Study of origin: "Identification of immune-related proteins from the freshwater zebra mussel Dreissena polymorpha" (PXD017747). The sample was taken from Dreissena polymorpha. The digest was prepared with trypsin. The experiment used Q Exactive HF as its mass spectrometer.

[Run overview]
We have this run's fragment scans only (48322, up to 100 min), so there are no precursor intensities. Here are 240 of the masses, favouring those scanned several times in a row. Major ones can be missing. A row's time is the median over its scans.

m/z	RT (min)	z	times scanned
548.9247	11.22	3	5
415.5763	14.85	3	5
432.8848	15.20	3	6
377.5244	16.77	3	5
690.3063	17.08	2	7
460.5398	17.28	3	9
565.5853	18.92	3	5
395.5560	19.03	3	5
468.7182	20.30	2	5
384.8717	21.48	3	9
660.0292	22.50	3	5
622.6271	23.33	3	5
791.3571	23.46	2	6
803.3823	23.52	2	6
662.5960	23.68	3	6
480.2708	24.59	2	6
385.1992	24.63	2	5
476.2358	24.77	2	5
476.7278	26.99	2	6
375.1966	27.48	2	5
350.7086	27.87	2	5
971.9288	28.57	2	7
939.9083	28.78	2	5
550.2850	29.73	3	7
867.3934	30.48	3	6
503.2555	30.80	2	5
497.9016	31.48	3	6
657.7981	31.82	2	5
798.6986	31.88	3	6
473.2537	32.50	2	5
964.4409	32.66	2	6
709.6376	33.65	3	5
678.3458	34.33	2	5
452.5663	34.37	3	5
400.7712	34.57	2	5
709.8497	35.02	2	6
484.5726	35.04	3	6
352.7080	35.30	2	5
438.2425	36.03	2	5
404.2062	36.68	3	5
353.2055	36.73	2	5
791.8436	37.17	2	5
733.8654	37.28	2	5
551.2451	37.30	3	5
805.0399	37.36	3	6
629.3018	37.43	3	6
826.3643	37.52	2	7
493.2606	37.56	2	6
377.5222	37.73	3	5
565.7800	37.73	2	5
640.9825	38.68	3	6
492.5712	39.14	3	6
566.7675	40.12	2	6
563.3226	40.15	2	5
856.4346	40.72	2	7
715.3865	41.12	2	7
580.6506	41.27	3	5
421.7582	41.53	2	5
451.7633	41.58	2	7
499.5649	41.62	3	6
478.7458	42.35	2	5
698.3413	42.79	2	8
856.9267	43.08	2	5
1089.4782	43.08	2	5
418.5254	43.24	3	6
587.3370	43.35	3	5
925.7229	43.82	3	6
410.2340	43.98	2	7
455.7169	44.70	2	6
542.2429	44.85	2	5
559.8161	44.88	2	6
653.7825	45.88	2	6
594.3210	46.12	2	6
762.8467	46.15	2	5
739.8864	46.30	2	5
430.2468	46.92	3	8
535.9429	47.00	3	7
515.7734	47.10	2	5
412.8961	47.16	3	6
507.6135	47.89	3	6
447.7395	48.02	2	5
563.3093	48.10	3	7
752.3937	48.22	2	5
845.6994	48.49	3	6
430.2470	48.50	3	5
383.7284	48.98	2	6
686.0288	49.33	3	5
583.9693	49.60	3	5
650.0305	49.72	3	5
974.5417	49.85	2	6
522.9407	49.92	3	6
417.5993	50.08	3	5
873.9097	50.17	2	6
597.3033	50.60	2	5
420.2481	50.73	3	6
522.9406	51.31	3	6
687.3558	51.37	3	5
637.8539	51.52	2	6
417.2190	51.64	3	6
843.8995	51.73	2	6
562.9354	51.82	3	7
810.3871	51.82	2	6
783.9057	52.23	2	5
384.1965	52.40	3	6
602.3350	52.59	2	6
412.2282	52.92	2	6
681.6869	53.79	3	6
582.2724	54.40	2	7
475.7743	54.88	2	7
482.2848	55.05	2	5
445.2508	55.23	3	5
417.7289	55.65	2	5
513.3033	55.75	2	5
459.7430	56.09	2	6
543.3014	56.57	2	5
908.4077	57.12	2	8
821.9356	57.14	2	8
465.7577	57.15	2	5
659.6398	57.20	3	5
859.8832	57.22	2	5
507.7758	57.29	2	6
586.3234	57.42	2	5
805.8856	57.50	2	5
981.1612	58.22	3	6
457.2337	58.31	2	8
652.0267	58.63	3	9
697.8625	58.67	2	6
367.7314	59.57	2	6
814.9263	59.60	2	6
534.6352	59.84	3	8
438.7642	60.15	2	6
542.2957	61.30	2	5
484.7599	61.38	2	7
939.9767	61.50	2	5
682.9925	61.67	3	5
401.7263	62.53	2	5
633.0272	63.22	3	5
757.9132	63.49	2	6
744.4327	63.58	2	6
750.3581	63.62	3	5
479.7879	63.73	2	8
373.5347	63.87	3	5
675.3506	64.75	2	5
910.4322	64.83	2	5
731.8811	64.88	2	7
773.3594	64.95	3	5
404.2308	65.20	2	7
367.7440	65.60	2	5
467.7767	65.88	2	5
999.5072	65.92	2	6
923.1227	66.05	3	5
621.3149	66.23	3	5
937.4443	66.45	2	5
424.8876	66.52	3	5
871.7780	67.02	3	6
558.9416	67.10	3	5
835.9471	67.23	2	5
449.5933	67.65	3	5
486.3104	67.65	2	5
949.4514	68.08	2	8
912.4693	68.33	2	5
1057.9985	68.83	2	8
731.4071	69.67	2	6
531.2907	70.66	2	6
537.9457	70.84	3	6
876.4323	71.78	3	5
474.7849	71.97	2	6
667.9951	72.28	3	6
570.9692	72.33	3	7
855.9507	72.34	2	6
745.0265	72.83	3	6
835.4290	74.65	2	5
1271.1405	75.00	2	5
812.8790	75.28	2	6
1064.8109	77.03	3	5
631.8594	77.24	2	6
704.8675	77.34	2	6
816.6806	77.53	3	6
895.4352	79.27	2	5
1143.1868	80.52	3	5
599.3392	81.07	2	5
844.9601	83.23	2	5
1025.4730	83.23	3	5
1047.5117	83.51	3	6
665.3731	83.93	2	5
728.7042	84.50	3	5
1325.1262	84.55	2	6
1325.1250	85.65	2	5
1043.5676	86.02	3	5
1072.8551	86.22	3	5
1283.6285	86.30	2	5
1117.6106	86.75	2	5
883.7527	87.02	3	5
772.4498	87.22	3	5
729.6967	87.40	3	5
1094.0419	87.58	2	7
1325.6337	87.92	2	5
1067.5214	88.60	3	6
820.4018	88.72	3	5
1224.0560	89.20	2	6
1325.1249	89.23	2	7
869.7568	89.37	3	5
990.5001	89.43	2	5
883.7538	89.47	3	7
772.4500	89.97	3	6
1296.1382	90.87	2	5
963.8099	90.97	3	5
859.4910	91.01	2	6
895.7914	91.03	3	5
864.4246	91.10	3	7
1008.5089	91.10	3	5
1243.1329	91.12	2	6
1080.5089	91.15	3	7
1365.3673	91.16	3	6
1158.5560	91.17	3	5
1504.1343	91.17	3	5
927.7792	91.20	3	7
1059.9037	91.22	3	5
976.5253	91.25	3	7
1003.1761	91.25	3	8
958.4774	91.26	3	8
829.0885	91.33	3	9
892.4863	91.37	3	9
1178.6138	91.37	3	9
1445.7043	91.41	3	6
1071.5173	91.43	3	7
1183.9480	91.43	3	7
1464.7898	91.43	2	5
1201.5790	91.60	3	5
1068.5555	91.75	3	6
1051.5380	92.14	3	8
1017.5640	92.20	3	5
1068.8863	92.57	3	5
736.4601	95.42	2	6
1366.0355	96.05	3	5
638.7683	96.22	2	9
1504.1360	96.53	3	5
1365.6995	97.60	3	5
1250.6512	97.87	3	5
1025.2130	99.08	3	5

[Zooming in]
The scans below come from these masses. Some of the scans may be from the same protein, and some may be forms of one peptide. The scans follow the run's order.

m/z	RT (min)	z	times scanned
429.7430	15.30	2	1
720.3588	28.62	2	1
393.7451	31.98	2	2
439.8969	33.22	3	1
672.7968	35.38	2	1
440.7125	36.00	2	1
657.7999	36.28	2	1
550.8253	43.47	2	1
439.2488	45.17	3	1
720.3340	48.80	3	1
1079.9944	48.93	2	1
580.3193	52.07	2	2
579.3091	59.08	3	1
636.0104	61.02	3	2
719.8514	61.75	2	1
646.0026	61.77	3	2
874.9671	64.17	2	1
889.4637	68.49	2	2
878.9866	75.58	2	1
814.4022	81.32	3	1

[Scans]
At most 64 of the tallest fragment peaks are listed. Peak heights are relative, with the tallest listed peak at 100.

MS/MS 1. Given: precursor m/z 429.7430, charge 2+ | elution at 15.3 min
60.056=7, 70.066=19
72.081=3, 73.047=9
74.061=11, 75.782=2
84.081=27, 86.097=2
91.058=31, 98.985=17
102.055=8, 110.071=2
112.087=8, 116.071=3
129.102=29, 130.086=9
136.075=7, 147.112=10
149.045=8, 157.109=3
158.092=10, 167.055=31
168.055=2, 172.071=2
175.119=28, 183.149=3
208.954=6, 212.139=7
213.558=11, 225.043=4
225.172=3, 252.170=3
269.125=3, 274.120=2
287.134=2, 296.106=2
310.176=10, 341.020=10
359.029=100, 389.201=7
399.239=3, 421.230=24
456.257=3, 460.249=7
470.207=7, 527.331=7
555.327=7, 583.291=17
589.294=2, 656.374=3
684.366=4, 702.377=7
Identified fragments: 175.119 y1; 460.249 y4; 589.294 y5; 702.377 y6; 399.239 b3; 456.257 b4; 555.327 b5; 684.366 b6; 157.109 y1-H2O; 158.092 y1-NH3; 287.134 y2-NH3; 527.331 a5; 656.374 a6; 421.230 precursor-NH3++; 72.081 immonium V; 86.097 immonium L/I; 102.055 immonium E; 112.087 immonium R-NH3
Call: RLEGVER
Match probability: 99%
Source protein: C-type lectin domain-containing protein (DPMN_100969, A0A9D4R7X0)

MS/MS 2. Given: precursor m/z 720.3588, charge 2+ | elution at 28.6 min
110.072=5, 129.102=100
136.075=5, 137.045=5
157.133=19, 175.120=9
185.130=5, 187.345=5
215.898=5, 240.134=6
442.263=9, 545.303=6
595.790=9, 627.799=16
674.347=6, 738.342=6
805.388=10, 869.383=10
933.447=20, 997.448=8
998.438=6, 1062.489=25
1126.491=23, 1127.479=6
Identified fragments: 175.120 y1; 738.342 y6; 869.383 y7; 997.448 y8; 1126.491 y9; 627.799 y10++; 185.130 b2; 442.263 b4; 545.303 y5-CH4SO; 674.347 y6-CH4SO; 805.388 y7-CH4SO; 933.447 y8-CH4SO; 1062.489 y9-CH4SO; 157.133 a2
Call: AIKEQMESVM[+15.9949]TR picked at isotope +1
Match probability: 80%
Alternatives: AIKEQM[+15.9949]ESVMTR picked at isotope +1 15%
Localization is not certain.
Source protein: C-type lectin domain-containing protein (DPMN_100969, A0A9D4R7X0)

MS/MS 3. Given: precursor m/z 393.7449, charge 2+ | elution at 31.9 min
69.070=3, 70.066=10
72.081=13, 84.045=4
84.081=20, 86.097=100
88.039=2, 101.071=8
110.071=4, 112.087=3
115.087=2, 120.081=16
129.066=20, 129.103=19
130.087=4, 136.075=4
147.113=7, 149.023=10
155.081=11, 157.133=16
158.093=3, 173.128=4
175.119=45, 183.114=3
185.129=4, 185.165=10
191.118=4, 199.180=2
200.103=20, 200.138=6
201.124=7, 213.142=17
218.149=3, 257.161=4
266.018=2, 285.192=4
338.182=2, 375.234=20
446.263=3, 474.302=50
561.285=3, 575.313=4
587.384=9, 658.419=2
Identified fragments: 175.119 y1; 375.234 y3; 587.384 y5; 658.419 y6; 200.103 b2; 158.093 y1-NH3; 285.192 y5-H2O++; 101.071 a1; 173.128 LS-CO internal; 183.114 LS-H2O internal; 201.124 LS internal; 72.081 immonium V; 84.045 immonium Q-NH3; 86.097 immonium L/I; 112.087 immonium R-NH3
Call: QAVLSLR
Match probability: 45%
Source protein: N-acetyltransferase domain-containing protein (DPMN_015524, A0A9D4NCZ0), if the peptide is right

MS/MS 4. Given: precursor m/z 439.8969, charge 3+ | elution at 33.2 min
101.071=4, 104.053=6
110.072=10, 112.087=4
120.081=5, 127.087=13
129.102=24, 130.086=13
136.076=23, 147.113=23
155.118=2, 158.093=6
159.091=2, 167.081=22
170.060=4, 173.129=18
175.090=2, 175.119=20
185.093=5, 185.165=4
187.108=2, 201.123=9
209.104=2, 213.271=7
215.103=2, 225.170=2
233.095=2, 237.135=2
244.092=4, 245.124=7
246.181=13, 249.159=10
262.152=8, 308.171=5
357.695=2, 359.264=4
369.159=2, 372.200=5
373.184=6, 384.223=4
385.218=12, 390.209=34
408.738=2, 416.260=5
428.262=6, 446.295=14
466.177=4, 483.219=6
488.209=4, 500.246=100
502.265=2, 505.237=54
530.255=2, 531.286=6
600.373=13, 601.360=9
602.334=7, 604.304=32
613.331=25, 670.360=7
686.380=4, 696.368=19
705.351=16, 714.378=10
Identified fragments: 175.119 y1; 262.152 y2; 390.209 y3; 505.237 y4; 604.304 y5; 705.351 y6; 385.218 b3; 500.246 b4; 613.331 b5; 714.378 b6; 357.695 b6++; 158.093 y1-NH3; 245.124 y2-NH3; 372.200 y3-H2O; 373.184 y3-NH3; 488.209 y4-NH3; 127.087 b2-NH3++; 483.219 b4-NH3; 696.368 b6-H2O; 686.380 a6; 173.129 TV-CO internal; 187.108 VD-CO internal; 201.123 TV internal; 215.103 VD internal; 244.092 DQ internal; 101.071 immonium Q; 112.087 immonium R-NH3
Call: RIN[+0.9840]DITVDQSR
Match probability: 90%
Source protein: C-type lectin domain-containing protein (DPMN_100969, A0A9D4R7X0)

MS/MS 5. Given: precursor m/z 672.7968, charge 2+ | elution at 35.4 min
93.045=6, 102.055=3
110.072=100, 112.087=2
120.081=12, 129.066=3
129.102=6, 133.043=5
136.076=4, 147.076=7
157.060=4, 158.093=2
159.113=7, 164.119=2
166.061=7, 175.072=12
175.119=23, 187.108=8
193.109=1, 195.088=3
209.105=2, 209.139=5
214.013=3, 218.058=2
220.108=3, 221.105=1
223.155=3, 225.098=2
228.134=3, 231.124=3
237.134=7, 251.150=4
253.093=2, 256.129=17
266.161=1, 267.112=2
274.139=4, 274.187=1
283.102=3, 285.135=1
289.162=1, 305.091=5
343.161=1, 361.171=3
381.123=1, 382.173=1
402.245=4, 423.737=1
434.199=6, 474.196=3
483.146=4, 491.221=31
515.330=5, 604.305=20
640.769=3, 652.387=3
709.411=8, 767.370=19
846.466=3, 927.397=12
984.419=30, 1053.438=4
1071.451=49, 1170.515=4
Identified fragments: 175.119 y1; 434.199 y4; 491.221 y5; 604.305 y6; 767.370 y7; 927.397 y8; 984.419 y9; 1071.451 y10; 1170.515 y11; 175.072 b2; 274.139 b3; 361.171 b4; 158.093 y1-NH3; 474.196 y5-NH3; 1053.438 y10-H2O; 157.060 b2-H2O; 256.129 b3-H2O; 343.161 b4-H2O; 147.076 a2; 159.113 SV-CO internal; 187.108 SV internal; 218.058 GC[+57.0215] internal; 228.134 LGG internal; 305.091 SGC[+57.0215] internal; 381.123 GC[+57.0215]Y internal; 112.087 immonium R-NH3; 133.043 immonium C(cam); 136.076 immonium Y
Call: SSVSGC[+57.0215]YLGGSDR
Match probability: 99%
Source protein: C-type lectin domain-containing protein (DPMN_100969, A0A9D4R7X0)

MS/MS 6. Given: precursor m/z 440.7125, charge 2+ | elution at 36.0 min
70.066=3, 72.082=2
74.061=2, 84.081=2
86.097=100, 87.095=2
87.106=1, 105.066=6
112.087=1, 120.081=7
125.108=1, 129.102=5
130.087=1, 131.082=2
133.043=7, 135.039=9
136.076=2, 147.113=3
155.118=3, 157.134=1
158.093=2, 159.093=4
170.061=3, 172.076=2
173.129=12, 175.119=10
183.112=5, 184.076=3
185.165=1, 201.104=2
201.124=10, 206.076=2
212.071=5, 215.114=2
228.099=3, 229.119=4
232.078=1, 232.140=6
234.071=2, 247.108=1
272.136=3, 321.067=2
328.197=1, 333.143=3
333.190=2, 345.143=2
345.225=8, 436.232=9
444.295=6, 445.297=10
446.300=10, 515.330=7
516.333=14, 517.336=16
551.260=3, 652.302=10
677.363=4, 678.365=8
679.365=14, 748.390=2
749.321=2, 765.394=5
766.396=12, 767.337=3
Identified fragments: 175.119 y1; 436.232 y3; 551.260 y4; 652.302 y5; 767.337 y6; 229.119 b2; 158.093 y1-NH3; 272.136 y2-NH3; 749.321 y6-H2O; 201.124 a2; 74.061 immonium T; 86.097 immonium L/I; 112.087 immonium R-NH3; 120.081 immonium F
Call: LDTDFNR
Match probability: 98%
Source protein: C-type lectin domain-containing protein (DPMN_100969, A0A9D4R7X0)

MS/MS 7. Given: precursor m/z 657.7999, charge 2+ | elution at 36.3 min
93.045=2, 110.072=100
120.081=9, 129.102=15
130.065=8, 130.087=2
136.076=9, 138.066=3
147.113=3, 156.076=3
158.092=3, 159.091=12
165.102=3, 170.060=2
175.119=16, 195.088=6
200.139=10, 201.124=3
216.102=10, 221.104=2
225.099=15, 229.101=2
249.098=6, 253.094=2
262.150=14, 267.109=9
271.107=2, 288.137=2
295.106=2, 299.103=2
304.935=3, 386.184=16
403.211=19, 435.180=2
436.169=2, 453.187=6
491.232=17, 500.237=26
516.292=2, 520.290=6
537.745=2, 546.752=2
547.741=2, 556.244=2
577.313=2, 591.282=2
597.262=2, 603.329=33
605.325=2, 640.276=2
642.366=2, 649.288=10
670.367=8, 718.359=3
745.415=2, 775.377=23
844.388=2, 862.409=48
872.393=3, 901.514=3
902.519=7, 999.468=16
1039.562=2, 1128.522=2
Identified fragments: 175.119 y1; 403.211 y3; 516.292 y4; 603.329 y5; 718.359 y6; 775.377 y7; 862.409 y8; 999.468 y9; 500.237 y9++; 1128.522 y10; 453.187 b3; 158.092 y1-NH3; 386.184 y3-NH3; 844.388 y8-H2O; 491.232 y9-H2O++; 556.244 y10-NH3++; 435.180 b3-H2O; 288.137 a2; 649.288 precursor-NH3++; 201.124 SI internal; 225.099 HS internal; 229.101 PM internal; 249.098 EH-H2O internal; 267.109 EH internal; 110.072 immonium H; 159.091 immonium W
Call: WEHSGDSIPMR
Match probability: 99%
Source protein: C-type lectin domain-containing protein (DPMN_100969, A0A9D4R7X0)

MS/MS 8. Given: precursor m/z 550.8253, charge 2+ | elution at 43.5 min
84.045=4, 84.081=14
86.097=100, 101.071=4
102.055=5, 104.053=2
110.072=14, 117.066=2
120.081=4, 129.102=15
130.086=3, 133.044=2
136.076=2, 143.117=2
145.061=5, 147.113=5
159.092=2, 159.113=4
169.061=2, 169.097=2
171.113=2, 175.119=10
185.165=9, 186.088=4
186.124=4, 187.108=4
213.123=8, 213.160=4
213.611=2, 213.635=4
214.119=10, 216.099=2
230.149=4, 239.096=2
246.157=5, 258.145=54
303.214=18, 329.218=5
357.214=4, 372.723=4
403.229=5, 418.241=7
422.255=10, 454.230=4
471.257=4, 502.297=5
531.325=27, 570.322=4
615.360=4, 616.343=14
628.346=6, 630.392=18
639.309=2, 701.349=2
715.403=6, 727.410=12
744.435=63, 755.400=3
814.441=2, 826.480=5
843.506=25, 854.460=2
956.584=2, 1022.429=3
Identified fragments: 147.113 y1; 303.214 y2; 418.241 y3; 531.325 y4; 630.392 y5; 744.435 y6; 372.723 y6++; 843.506 y7; 422.255 y7++; 956.584 y8; 145.061 b2; 258.145 b3; 357.214 b4; 471.257 b5; 570.322 b6; 129.102 y1-H2O; 130.086 y1-NH3; 727.410 y6-NH3; 826.480 y7-NH3; 454.230 b5-NH3; 117.066 a2; 230.149 a3; 329.218 a4; 143.117 GL-CO internal; 171.113 GL internal; 185.165 LV-CO internal; 186.124 VN-CO internal; 213.160 LV internal; 214.119 VN internal; 84.081 immonium K-NH3; 86.097 immonium L/I
Call: SGLVNVLDRK
Match probability: 99%
Source protein: C-type lectin domain-containing protein (DPMN_100969, A0A9D4R7X0)

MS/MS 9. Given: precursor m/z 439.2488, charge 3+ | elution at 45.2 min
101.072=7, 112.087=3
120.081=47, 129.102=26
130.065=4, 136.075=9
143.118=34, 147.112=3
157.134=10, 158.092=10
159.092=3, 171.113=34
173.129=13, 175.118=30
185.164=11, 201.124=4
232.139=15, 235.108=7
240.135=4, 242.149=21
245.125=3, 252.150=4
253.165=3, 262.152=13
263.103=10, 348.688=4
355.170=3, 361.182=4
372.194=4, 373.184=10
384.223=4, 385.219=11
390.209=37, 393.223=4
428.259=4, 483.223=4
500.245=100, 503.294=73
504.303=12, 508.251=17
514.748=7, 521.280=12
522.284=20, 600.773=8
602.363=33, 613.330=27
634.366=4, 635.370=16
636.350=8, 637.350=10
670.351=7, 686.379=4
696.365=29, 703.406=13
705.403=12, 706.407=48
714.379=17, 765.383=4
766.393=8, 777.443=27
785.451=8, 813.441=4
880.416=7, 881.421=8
Identified fragments: 175.118 y1; 262.152 y2; 390.209 y3; 503.294 y4; 252.150 y4++; 602.363 y5; 703.406 y6; 385.219 b3; 500.245 b4; 613.330 b5; 714.379 b6; 813.441 b7; 158.092 y1-NH3; 245.125 y2-NH3; 372.194 y3-H2O; 373.184 y3-NH3; 686.379 y6-NH3; 253.165 b2-NH3; 483.223 b4-NH3; 696.365 b6-H2O; 348.688 b6-H2O++; 785.451 a7; 173.129 TV-CO internal; 201.124 TV internal; 242.149 IQ internal; 101.072 immonium Q; 112.087 immonium R-NH3
Call: RIDDITVIQSR
Match probability: 99%
Source protein: C-type lectin domain-containing protein (DPMN_100969, A0A9D4R7X0)

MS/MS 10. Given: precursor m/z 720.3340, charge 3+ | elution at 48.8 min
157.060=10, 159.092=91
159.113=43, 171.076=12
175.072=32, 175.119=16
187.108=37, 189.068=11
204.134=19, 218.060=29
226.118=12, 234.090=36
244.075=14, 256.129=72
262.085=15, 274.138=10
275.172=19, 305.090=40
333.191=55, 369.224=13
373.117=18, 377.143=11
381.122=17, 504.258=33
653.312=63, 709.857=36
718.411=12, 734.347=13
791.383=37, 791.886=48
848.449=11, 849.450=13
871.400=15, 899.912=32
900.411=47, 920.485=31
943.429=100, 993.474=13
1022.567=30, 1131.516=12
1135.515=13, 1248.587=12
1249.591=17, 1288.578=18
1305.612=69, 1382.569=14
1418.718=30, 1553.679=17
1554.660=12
Compared with scan 5, this peptide measures about 814.40 Da heavier. Recurring here: that scan's b2 and b3. Shifted by that mass: scan 5's y4 to 1248.587 (y11 here), y5 to 1305.612 (y12 here), y6 to 1418.718 (y13 here).
Identified fragments: 333.191 y2; 504.258 y4; 734.347 y6; 1248.587 y11; 1305.612 y12; 653.312 y12++; 1418.718 y13; 709.857 y13++; 791.383 y14++; 871.400 y15++; 899.912 y16++; 943.429 y17++; 175.072 b2; 274.138 b3; 1288.578 y12-NH3; 157.060 b2-H2O; 256.129 b3-H2O; 159.113 SV-CO internal; 187.108 SV internal; 218.060 GC[+57.0215] internal; 305.090 SGC[+57.0215] internal; 381.122 GC[+57.0215]Y internal; 159.092 immonium W; 791.886 y14++ 13C; 900.411 y16++ 13C; 1249.591 y11 13C
Call: SSVSGC[+57.0215]YLGGSDRVTEGNWK
Match probability: 99%
Source protein: C-type lectin domain-containing protein (DPMN_100969, A0A9D4R7X0)

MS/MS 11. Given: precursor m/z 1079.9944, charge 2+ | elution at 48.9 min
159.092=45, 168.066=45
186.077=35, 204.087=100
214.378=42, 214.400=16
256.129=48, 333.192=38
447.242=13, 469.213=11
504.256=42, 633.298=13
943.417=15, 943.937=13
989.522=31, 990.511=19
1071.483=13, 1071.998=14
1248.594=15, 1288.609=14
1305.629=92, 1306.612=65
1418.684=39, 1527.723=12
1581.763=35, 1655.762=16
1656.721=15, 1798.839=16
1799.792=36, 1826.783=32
The same neutral mass as scan 10, at another charge and at about the same time. The peaks in common include that scan's y2, y4, y11, y12 and y17++.
Identified fragments: 333.192 y2; 447.242 y3; 504.256 y4; 633.298 y5; 989.522 y8; 1248.594 y11; 1305.629 y12; 1418.684 y13; 1581.763 y14; 1798.839 y16; 943.417 y17++; 1655.762 b16; 1826.783 b18; 1288.609 y12-NH3; 256.129 b3-H2O; 1071.483 precursor-NH3++; 159.092 immonium W
Call: SSVSGC[+57.0215]YLGGSDRVTEGNWK
Match probability: 99%
Source protein: C-type lectin domain-containing protein (DPMN_100969, A0A9D4R7X0)

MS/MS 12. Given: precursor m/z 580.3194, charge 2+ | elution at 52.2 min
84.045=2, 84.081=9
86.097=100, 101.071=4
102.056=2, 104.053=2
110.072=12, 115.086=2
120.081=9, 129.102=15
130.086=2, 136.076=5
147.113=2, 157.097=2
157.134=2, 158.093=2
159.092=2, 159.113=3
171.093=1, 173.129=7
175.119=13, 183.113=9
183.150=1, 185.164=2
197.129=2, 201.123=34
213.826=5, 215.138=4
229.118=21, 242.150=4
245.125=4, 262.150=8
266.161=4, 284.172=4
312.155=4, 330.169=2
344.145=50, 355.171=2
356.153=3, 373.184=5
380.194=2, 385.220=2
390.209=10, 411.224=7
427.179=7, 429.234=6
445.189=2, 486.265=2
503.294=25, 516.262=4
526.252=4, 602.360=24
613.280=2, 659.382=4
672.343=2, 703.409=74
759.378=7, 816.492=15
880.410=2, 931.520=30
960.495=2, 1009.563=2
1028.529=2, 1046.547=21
Compared with scan 9, this peptide measures about 156.10 Da lighter. Shared peaks include scan 9's y1, y2, y3, y4, y5 and y6. Shifted by that mass: that scan's b3 to 229.118 (b2 here), b4 to 344.145 (b3 here).
Identified fragments: 175.119 y1; 262.150 y2; 390.209 y3; 503.294 y4; 602.360 y5; 703.409 y6; 816.492 y7; 931.520 y8; 1046.547 y9; 229.118 b2; 344.145 b3; 158.093 y1-NH3; 245.125 y2-NH3; 373.184 y3-NH3; 486.265 y4-NH3; 1028.529 y9-H2O; 201.123 a2; 197.129 IT-H2O internal; 215.138 IT internal; 242.150 IQ internal; 312.155 DIT-H2O internal; 330.169 DIT internal; 429.234 DITV internal; 84.045 immonium Q-NH3; 86.097 immonium L/I; 101.071 immonium Q
Call: IDDITVIQSR
Match probability: 99%
Source protein: C-type lectin domain-containing protein (DPMN_100969, A0A9D4R7X0)

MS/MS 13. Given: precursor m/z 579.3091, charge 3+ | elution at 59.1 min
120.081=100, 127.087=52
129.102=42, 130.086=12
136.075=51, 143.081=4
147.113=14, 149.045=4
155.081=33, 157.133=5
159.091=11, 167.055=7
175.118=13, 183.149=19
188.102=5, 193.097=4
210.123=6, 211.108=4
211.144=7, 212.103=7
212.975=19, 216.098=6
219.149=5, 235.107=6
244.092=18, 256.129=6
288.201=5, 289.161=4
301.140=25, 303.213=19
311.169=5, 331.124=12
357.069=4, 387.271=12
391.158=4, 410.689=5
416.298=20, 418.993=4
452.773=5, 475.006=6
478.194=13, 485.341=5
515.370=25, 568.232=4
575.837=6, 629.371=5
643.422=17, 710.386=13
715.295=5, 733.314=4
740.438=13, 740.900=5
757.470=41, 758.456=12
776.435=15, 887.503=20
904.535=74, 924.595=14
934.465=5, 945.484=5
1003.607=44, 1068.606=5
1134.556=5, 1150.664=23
Identified fragments: 147.113 y1; 303.213 y2; 416.298 y3; 515.370 y4; 643.422 y5; 757.470 y6; 904.535 y7; 452.773 y7++; 1003.607 y8; 1150.664 y9; 575.837 y9++; 740.900 y12++; 155.081 b2; 256.129 b3; 733.314 b7; 129.102 y1-H2O; 130.086 y1-NH3; 740.438 y6-NH3; 887.503 y7-NH3; 568.232 b6-H2O; 715.295 b7-H2O; 127.087 a2; 216.098 DQ-CO internal; 244.092 DQ internal; 331.124 SDQ internal; 391.158 DQF internal; 478.194 SDQF internal; 120.081 immonium F
Call: GPTSDQFVFNQVIRK
Match probability: 99%
Source protein: C-type lectin domain-containing protein (DPMN_100969, A0A9D4R7X0)

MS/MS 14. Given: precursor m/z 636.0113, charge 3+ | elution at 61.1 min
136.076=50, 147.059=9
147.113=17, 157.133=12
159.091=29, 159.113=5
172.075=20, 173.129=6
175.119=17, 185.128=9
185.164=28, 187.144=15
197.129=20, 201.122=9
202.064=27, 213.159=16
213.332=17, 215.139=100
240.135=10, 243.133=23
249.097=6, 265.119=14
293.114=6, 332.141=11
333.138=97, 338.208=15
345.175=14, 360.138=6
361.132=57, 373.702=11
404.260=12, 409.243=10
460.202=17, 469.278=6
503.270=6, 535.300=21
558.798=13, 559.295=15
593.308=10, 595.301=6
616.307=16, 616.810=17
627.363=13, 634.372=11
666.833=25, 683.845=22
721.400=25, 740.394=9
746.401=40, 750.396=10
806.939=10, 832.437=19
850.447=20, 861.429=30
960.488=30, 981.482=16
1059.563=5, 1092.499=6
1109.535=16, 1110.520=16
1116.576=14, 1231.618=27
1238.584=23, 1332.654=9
Identified fragments: 147.113 y1; 404.260 y3; 535.300 y4; 634.372 y5; 721.400 y6; 850.447 y7; 981.482 y8; 1109.535 y9; 1238.584 y10; 683.845 y11++; 740.394 y12++; 832.437 y14++; 243.133 b2; 593.308 b10++; 1092.499 y9-NH3; 338.208 b3-H2O; 409.243 b4-H2O; 215.139 a2
Call: EILAIKEQMESVMTRK
Match probability: 99%
Source protein: C-type lectin domain-containing protein (DPMN_100969, A0A9D4R7X0)

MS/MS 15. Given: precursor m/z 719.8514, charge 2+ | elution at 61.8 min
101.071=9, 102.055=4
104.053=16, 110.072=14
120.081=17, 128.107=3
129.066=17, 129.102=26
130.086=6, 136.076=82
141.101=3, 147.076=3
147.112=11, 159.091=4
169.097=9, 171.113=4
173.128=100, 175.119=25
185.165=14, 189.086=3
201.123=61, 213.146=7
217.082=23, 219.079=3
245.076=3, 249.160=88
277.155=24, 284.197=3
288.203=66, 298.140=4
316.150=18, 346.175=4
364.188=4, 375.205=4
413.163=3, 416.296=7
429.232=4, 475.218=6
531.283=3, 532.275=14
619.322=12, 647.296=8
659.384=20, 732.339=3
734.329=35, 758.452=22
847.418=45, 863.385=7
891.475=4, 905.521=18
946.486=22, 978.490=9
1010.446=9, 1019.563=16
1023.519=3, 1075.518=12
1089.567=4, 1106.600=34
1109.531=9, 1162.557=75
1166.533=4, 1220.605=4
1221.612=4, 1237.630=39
Identified fragments: 175.119 y1; 288.203 y2; 532.275 y4; 647.296 y5; 734.329 y6; 847.418 y7; 946.486 y8; 1075.518 y9; 1162.557 y10; 277.155 b2; 364.188 b3; 346.175 b3-H2O; 475.218 b4-H2O; 249.160 a2; 173.128 IS-CO internal; 189.086 SE-CO internal; 201.123 IS internal; 217.082 SE internal; 245.076 DE internal; 298.140 SEV-H2O internal; 316.150 SEV internal; 429.232 ISEV internal; 102.055 immonium E; 136.076 immonium Y
Call: YISEVLSDEDIR
Match probability: 90%
Source protein: Phosphotransferase (DPMN_066705, A0A9D3YWT8)

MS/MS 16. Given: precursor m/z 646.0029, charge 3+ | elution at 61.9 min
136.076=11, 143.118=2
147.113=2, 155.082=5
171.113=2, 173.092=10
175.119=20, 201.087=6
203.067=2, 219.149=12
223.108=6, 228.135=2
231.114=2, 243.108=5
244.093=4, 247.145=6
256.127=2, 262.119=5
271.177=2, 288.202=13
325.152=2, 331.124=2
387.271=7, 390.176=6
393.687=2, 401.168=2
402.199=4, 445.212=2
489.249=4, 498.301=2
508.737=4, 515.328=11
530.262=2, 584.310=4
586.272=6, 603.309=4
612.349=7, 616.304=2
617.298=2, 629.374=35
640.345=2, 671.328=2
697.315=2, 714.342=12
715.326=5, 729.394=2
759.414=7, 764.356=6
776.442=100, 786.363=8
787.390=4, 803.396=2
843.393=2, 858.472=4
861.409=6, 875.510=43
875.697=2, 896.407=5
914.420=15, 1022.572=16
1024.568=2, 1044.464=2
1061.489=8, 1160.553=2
Identified fragments: 175.119 y1; 288.202 y2; 387.271 y3; 515.328 y4; 629.374 y5; 776.442 y6; 875.510 y7; 1022.572 y8; 201.087 b2; 584.310 b6; 671.328 b7; 786.363 b8; 393.687 b8++; 914.420 b9; 1061.489 b10; 1160.553 b11; 271.177 y2-NH3; 498.301 y4-NH3; 612.349 y5-NH3; 759.414 y6-NH3; 858.472 y7-NH3; 896.407 b9-H2O; 1044.464 b10-NH3; 173.092 a2; 155.082 GP internal; 203.067 SD internal; 219.149 FV-CO internal; 228.135 QV internal; 243.108 NQ internal; 244.093 DQ internal; 247.145 FV internal; 256.127 GPT internal; 262.119 FN internal; 331.124 SDQ internal; 390.176 FNQ internal; 401.168 PTSD internal; 489.249 VFNQ internal
Call: AEKGPTSDQFVFNQVIR
Match probability: 99%
Source protein: C-type lectin domain-containing protein (DPMN_100969, A0A9D4R7X0)

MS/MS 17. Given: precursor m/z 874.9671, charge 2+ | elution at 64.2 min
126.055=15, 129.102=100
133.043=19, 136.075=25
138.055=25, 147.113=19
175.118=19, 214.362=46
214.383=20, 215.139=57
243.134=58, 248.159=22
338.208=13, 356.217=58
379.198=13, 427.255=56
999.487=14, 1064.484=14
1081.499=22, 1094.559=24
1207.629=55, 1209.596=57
Identified fragments: 147.113 y1; 248.159 y2; 379.198 y3; 1081.499 y9; 1209.596 y10; 243.134 b2; 356.217 b3; 427.255 b4; 129.102 y1-H2O; 1064.484 y9-NH3; 338.208 b3-H2O; 215.139 a2
Call: EILAIKQQMESVMTK
Match probability: 99%
Source protein: C-type lectin domain-containing protein (DPMN_100969, A0A9D4R7X0)

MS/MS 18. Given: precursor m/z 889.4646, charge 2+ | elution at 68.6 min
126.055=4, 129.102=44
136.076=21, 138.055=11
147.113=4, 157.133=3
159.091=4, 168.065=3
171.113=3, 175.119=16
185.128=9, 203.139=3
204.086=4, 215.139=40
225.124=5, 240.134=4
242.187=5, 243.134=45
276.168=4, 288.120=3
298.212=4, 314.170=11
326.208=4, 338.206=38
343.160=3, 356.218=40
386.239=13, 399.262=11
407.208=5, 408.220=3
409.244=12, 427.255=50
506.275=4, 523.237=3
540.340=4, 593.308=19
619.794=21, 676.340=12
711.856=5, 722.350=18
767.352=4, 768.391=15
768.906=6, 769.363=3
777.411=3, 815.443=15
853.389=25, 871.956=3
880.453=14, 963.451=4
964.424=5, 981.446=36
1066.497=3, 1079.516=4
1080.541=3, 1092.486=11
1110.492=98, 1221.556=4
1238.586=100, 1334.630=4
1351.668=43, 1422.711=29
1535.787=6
Compared with scan 14, the neutral mass is about 128.10 Da lighter. Shared peaks include that scan's b2. Shifted by that mass: that scan's y3 to 276.168 (y2 here), y4 to 407.208 (y3 here), y5 to 506.275 (y4 here), y6 to 593.308 (y5 here), y7 to 722.350 (y6 here).
Identified fragments: 175.119 y1; 276.168 y2; 407.208 y3; 506.275 y4; 593.308 y5; 722.350 y6; 853.389 y7; 981.446 y8; 1110.492 y9; 1238.586 y10; 619.794 y10++; 1351.668 y11; 676.340 y11++; 1422.711 y12; 711.856 y12++; 1535.787 y13; 243.134 b2; 356.218 b3; 427.255 b4; 540.340 b5; 964.424 y8-NH3; 1092.486 y9-H2O; 1221.556 y10-NH3; 225.124 b2-H2O; 338.206 b3-H2O; 409.244 b4-H2O; 215.139 a2; 399.262 a4; 880.453 precursor-H2O++; 157.133 LA-CO internal; 185.128 LA internal; 242.187 IK internal; 298.212 ILA internal
Call: EILAIKEQMESVMTR
Match probability: 99%
Source protein: C-type lectin domain-containing protein (DPMN_100969, A0A9D4R7X0)

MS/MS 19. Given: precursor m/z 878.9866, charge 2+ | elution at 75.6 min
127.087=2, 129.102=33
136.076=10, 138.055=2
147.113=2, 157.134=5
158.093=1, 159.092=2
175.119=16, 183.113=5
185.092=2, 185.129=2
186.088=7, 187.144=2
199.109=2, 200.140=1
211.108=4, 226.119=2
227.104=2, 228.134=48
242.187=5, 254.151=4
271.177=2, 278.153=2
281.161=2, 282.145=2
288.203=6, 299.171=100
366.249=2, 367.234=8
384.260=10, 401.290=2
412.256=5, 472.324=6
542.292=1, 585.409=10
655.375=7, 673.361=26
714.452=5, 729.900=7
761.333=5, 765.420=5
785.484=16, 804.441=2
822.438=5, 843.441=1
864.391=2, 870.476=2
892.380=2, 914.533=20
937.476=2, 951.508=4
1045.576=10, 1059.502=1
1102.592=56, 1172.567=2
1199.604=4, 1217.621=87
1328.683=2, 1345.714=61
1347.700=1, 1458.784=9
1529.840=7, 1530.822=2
Identified fragments: 175.119 y1; 288.203 y2; 401.290 y3; 472.324 y4; 585.409 y5; 714.452 y6; 785.484 y7; 914.533 y8; 1045.576 y9; 1102.592 y10; 1217.621 y11; 1345.714 y12; 673.361 y12++; 729.900 y13++; 1529.840 y14; 765.420 y14++; 822.438 y15++; 228.134 b2; 299.171 b3; 412.256 b4; 655.375 b6; 843.441 b8; 1172.567 b11; 158.093 y1-NH3; 384.260 y3-NH3; 1199.604 y11-H2O; 1328.683 y12-NH3; 211.108 b2-NH3; 281.161 b3-H2O; 282.145 b3-NH3; 200.140 a2; 271.177 a3; 870.476 precursor-NH3++; 157.134 AI-CO internal; 185.129 AI internal; 186.088 NA internal; 242.187 IK internal
Call: INAIKDGMEAEIALLR
Match probability: 99%
Source protein: C-type lectin domain-containing protein (DPMN_100969, A0A9D4R7X0)

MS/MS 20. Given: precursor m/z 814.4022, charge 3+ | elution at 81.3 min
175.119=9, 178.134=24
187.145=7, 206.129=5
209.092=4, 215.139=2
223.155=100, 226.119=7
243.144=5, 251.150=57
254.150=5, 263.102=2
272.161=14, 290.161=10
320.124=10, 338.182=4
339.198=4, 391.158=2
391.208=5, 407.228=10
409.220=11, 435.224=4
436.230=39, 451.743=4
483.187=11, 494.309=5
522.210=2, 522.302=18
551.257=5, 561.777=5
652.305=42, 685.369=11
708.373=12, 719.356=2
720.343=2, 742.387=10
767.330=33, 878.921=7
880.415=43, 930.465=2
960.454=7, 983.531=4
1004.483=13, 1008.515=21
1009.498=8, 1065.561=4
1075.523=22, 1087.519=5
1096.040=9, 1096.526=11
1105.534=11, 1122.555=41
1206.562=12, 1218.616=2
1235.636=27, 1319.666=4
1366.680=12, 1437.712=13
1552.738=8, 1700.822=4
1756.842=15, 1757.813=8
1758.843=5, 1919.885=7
Compared with scan 6, the neutral mass is about 1560.77 Da heavier. The peaks in common include that scan's y1, y3, y4, y5 and y6.
Identified fragments: 175.119 y1; 436.230 y3; 551.257 y4; 652.305 y5; 767.330 y6; 880.415 y7; 1008.515 y8; 1122.555 y9; 561.777 y9++; 1235.636 y10; 1366.680 y11; 1437.712 y12; 719.356 y12++; 1552.738 y13; 1756.842 y15; 878.921 y15++; 1919.885 y16; 960.454 y16++; 1096.040 y19++; 251.150 b2; 338.182 b3; 409.220 b4; 522.302 b5; 685.369 b6; 742.387 b7; 1004.483 b9; 1075.523 b10; 1206.562 b11; 1105.534 y9-NH3; 1218.616 y10-NH3; 1087.519 y19-NH3++; 391.208 b4-H2O; 223.155 a2; 494.309 a5; 243.144 NK internal; 254.150 ISA-H2O internal; 263.102 FD internal; 272.161 ISA internal; 320.124 GFD internal; 391.158 GFDA internal; 435.224 SALY internal; 483.187 YGFD internal
Call: HISALYGFDAMINKLDTDFNR
Match probability: 99%
Source protein: C-type lectin domain-containing protein (DPMN_100969, A0A9D4R7X0)

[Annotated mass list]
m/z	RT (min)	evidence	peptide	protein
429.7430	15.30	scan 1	RLEGVER	C-type lectin domain-containing protein (A0A9D4R7X0)
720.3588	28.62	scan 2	AIKEQMESVM[+15.9949]TR picked at isotope +1 (site uncertain)	C-type lectin domain-containing protein (A0A9D4R7X0)
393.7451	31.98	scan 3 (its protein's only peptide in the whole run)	QAVLSLR (only a guess)	N-acetyltransferase domain-containing protein (A0A9D4NCZ0), if the peptide is right (rests on one peptide)
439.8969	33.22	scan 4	RIN[+0.9840]DITVDQSR	C-type lectin domain-containing protein (A0A9D4R7X0)
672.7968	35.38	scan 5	SSVSGC[+57.0215]YLGGSDR	C-type lectin domain-containing protein (A0A9D4R7X0)
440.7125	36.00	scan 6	LDTDFNR	C-type lectin domain-containing protein (A0A9D4R7X0)
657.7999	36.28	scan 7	WEHSGDSIPMR	C-type lectin domain-containing protein (A0A9D4R7X0)
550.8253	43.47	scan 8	SGLVNVLDRK	C-type lectin domain-containing protein (A0A9D4R7X0)
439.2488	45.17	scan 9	RIDDITVIQSR	C-type lectin domain-containing protein (A0A9D4R7X0)
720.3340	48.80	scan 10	SSVSGC[+57.0215]YLGGSDRVTEGNWK	C-type lectin domain-containing protein (A0A9D4R7X0)
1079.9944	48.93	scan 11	SSVSGC[+57.0215]YLGGSDRVTEGNWK	C-type lectin domain-containing protein (A0A9D4R7X0)
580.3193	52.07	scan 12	IDDITVIQSR	C-type lectin domain-containing protein (A0A9D4R7X0)
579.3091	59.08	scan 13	GPTSDQFVFNQVIRK	C-type lectin domain-containing protein (A0A9D4R7X0)
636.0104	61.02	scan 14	EILAIKEQMESVMTRK	C-type lectin domain-containing protein (A0A9D4R7X0)
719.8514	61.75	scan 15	YISEVLSDEDIR	Phosphotransferase (A0A9D3YWT8)
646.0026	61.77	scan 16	AEKGPTSDQFVFNQVIR	C-type lectin domain-containing protein (A0A9D4R7X0)
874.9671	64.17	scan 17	EILAIKQQMESVMTK	C-type lectin domain-containing protein (A0A9D4R7X0)
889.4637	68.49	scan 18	EILAIKEQMESVMTR	C-type lectin domain-containing protein (A0A9D4R7X0)
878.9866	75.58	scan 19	INAIKDGMEAEIALLR	C-type lectin domain-containing protein (A0A9D4R7X0)
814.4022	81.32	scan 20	HISALYGFDAMINKLDTDFNR	C-type lectin domain-containing protein (A0A9D4R7X0)

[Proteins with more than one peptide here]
- Scans 1, 2, 4, 5, 6, 7, 8, 9, 10, 11, 12, 13, 14, 16, 17, 18, 19 and 20: 17 peptides of C-type lectin domain-containing protein (DPMN_100969, A0A9D4R7X0). These scans cover residues 20-45, 80-97, 147-173, 282-307, 318-345 and 437-467 of its 525 residues.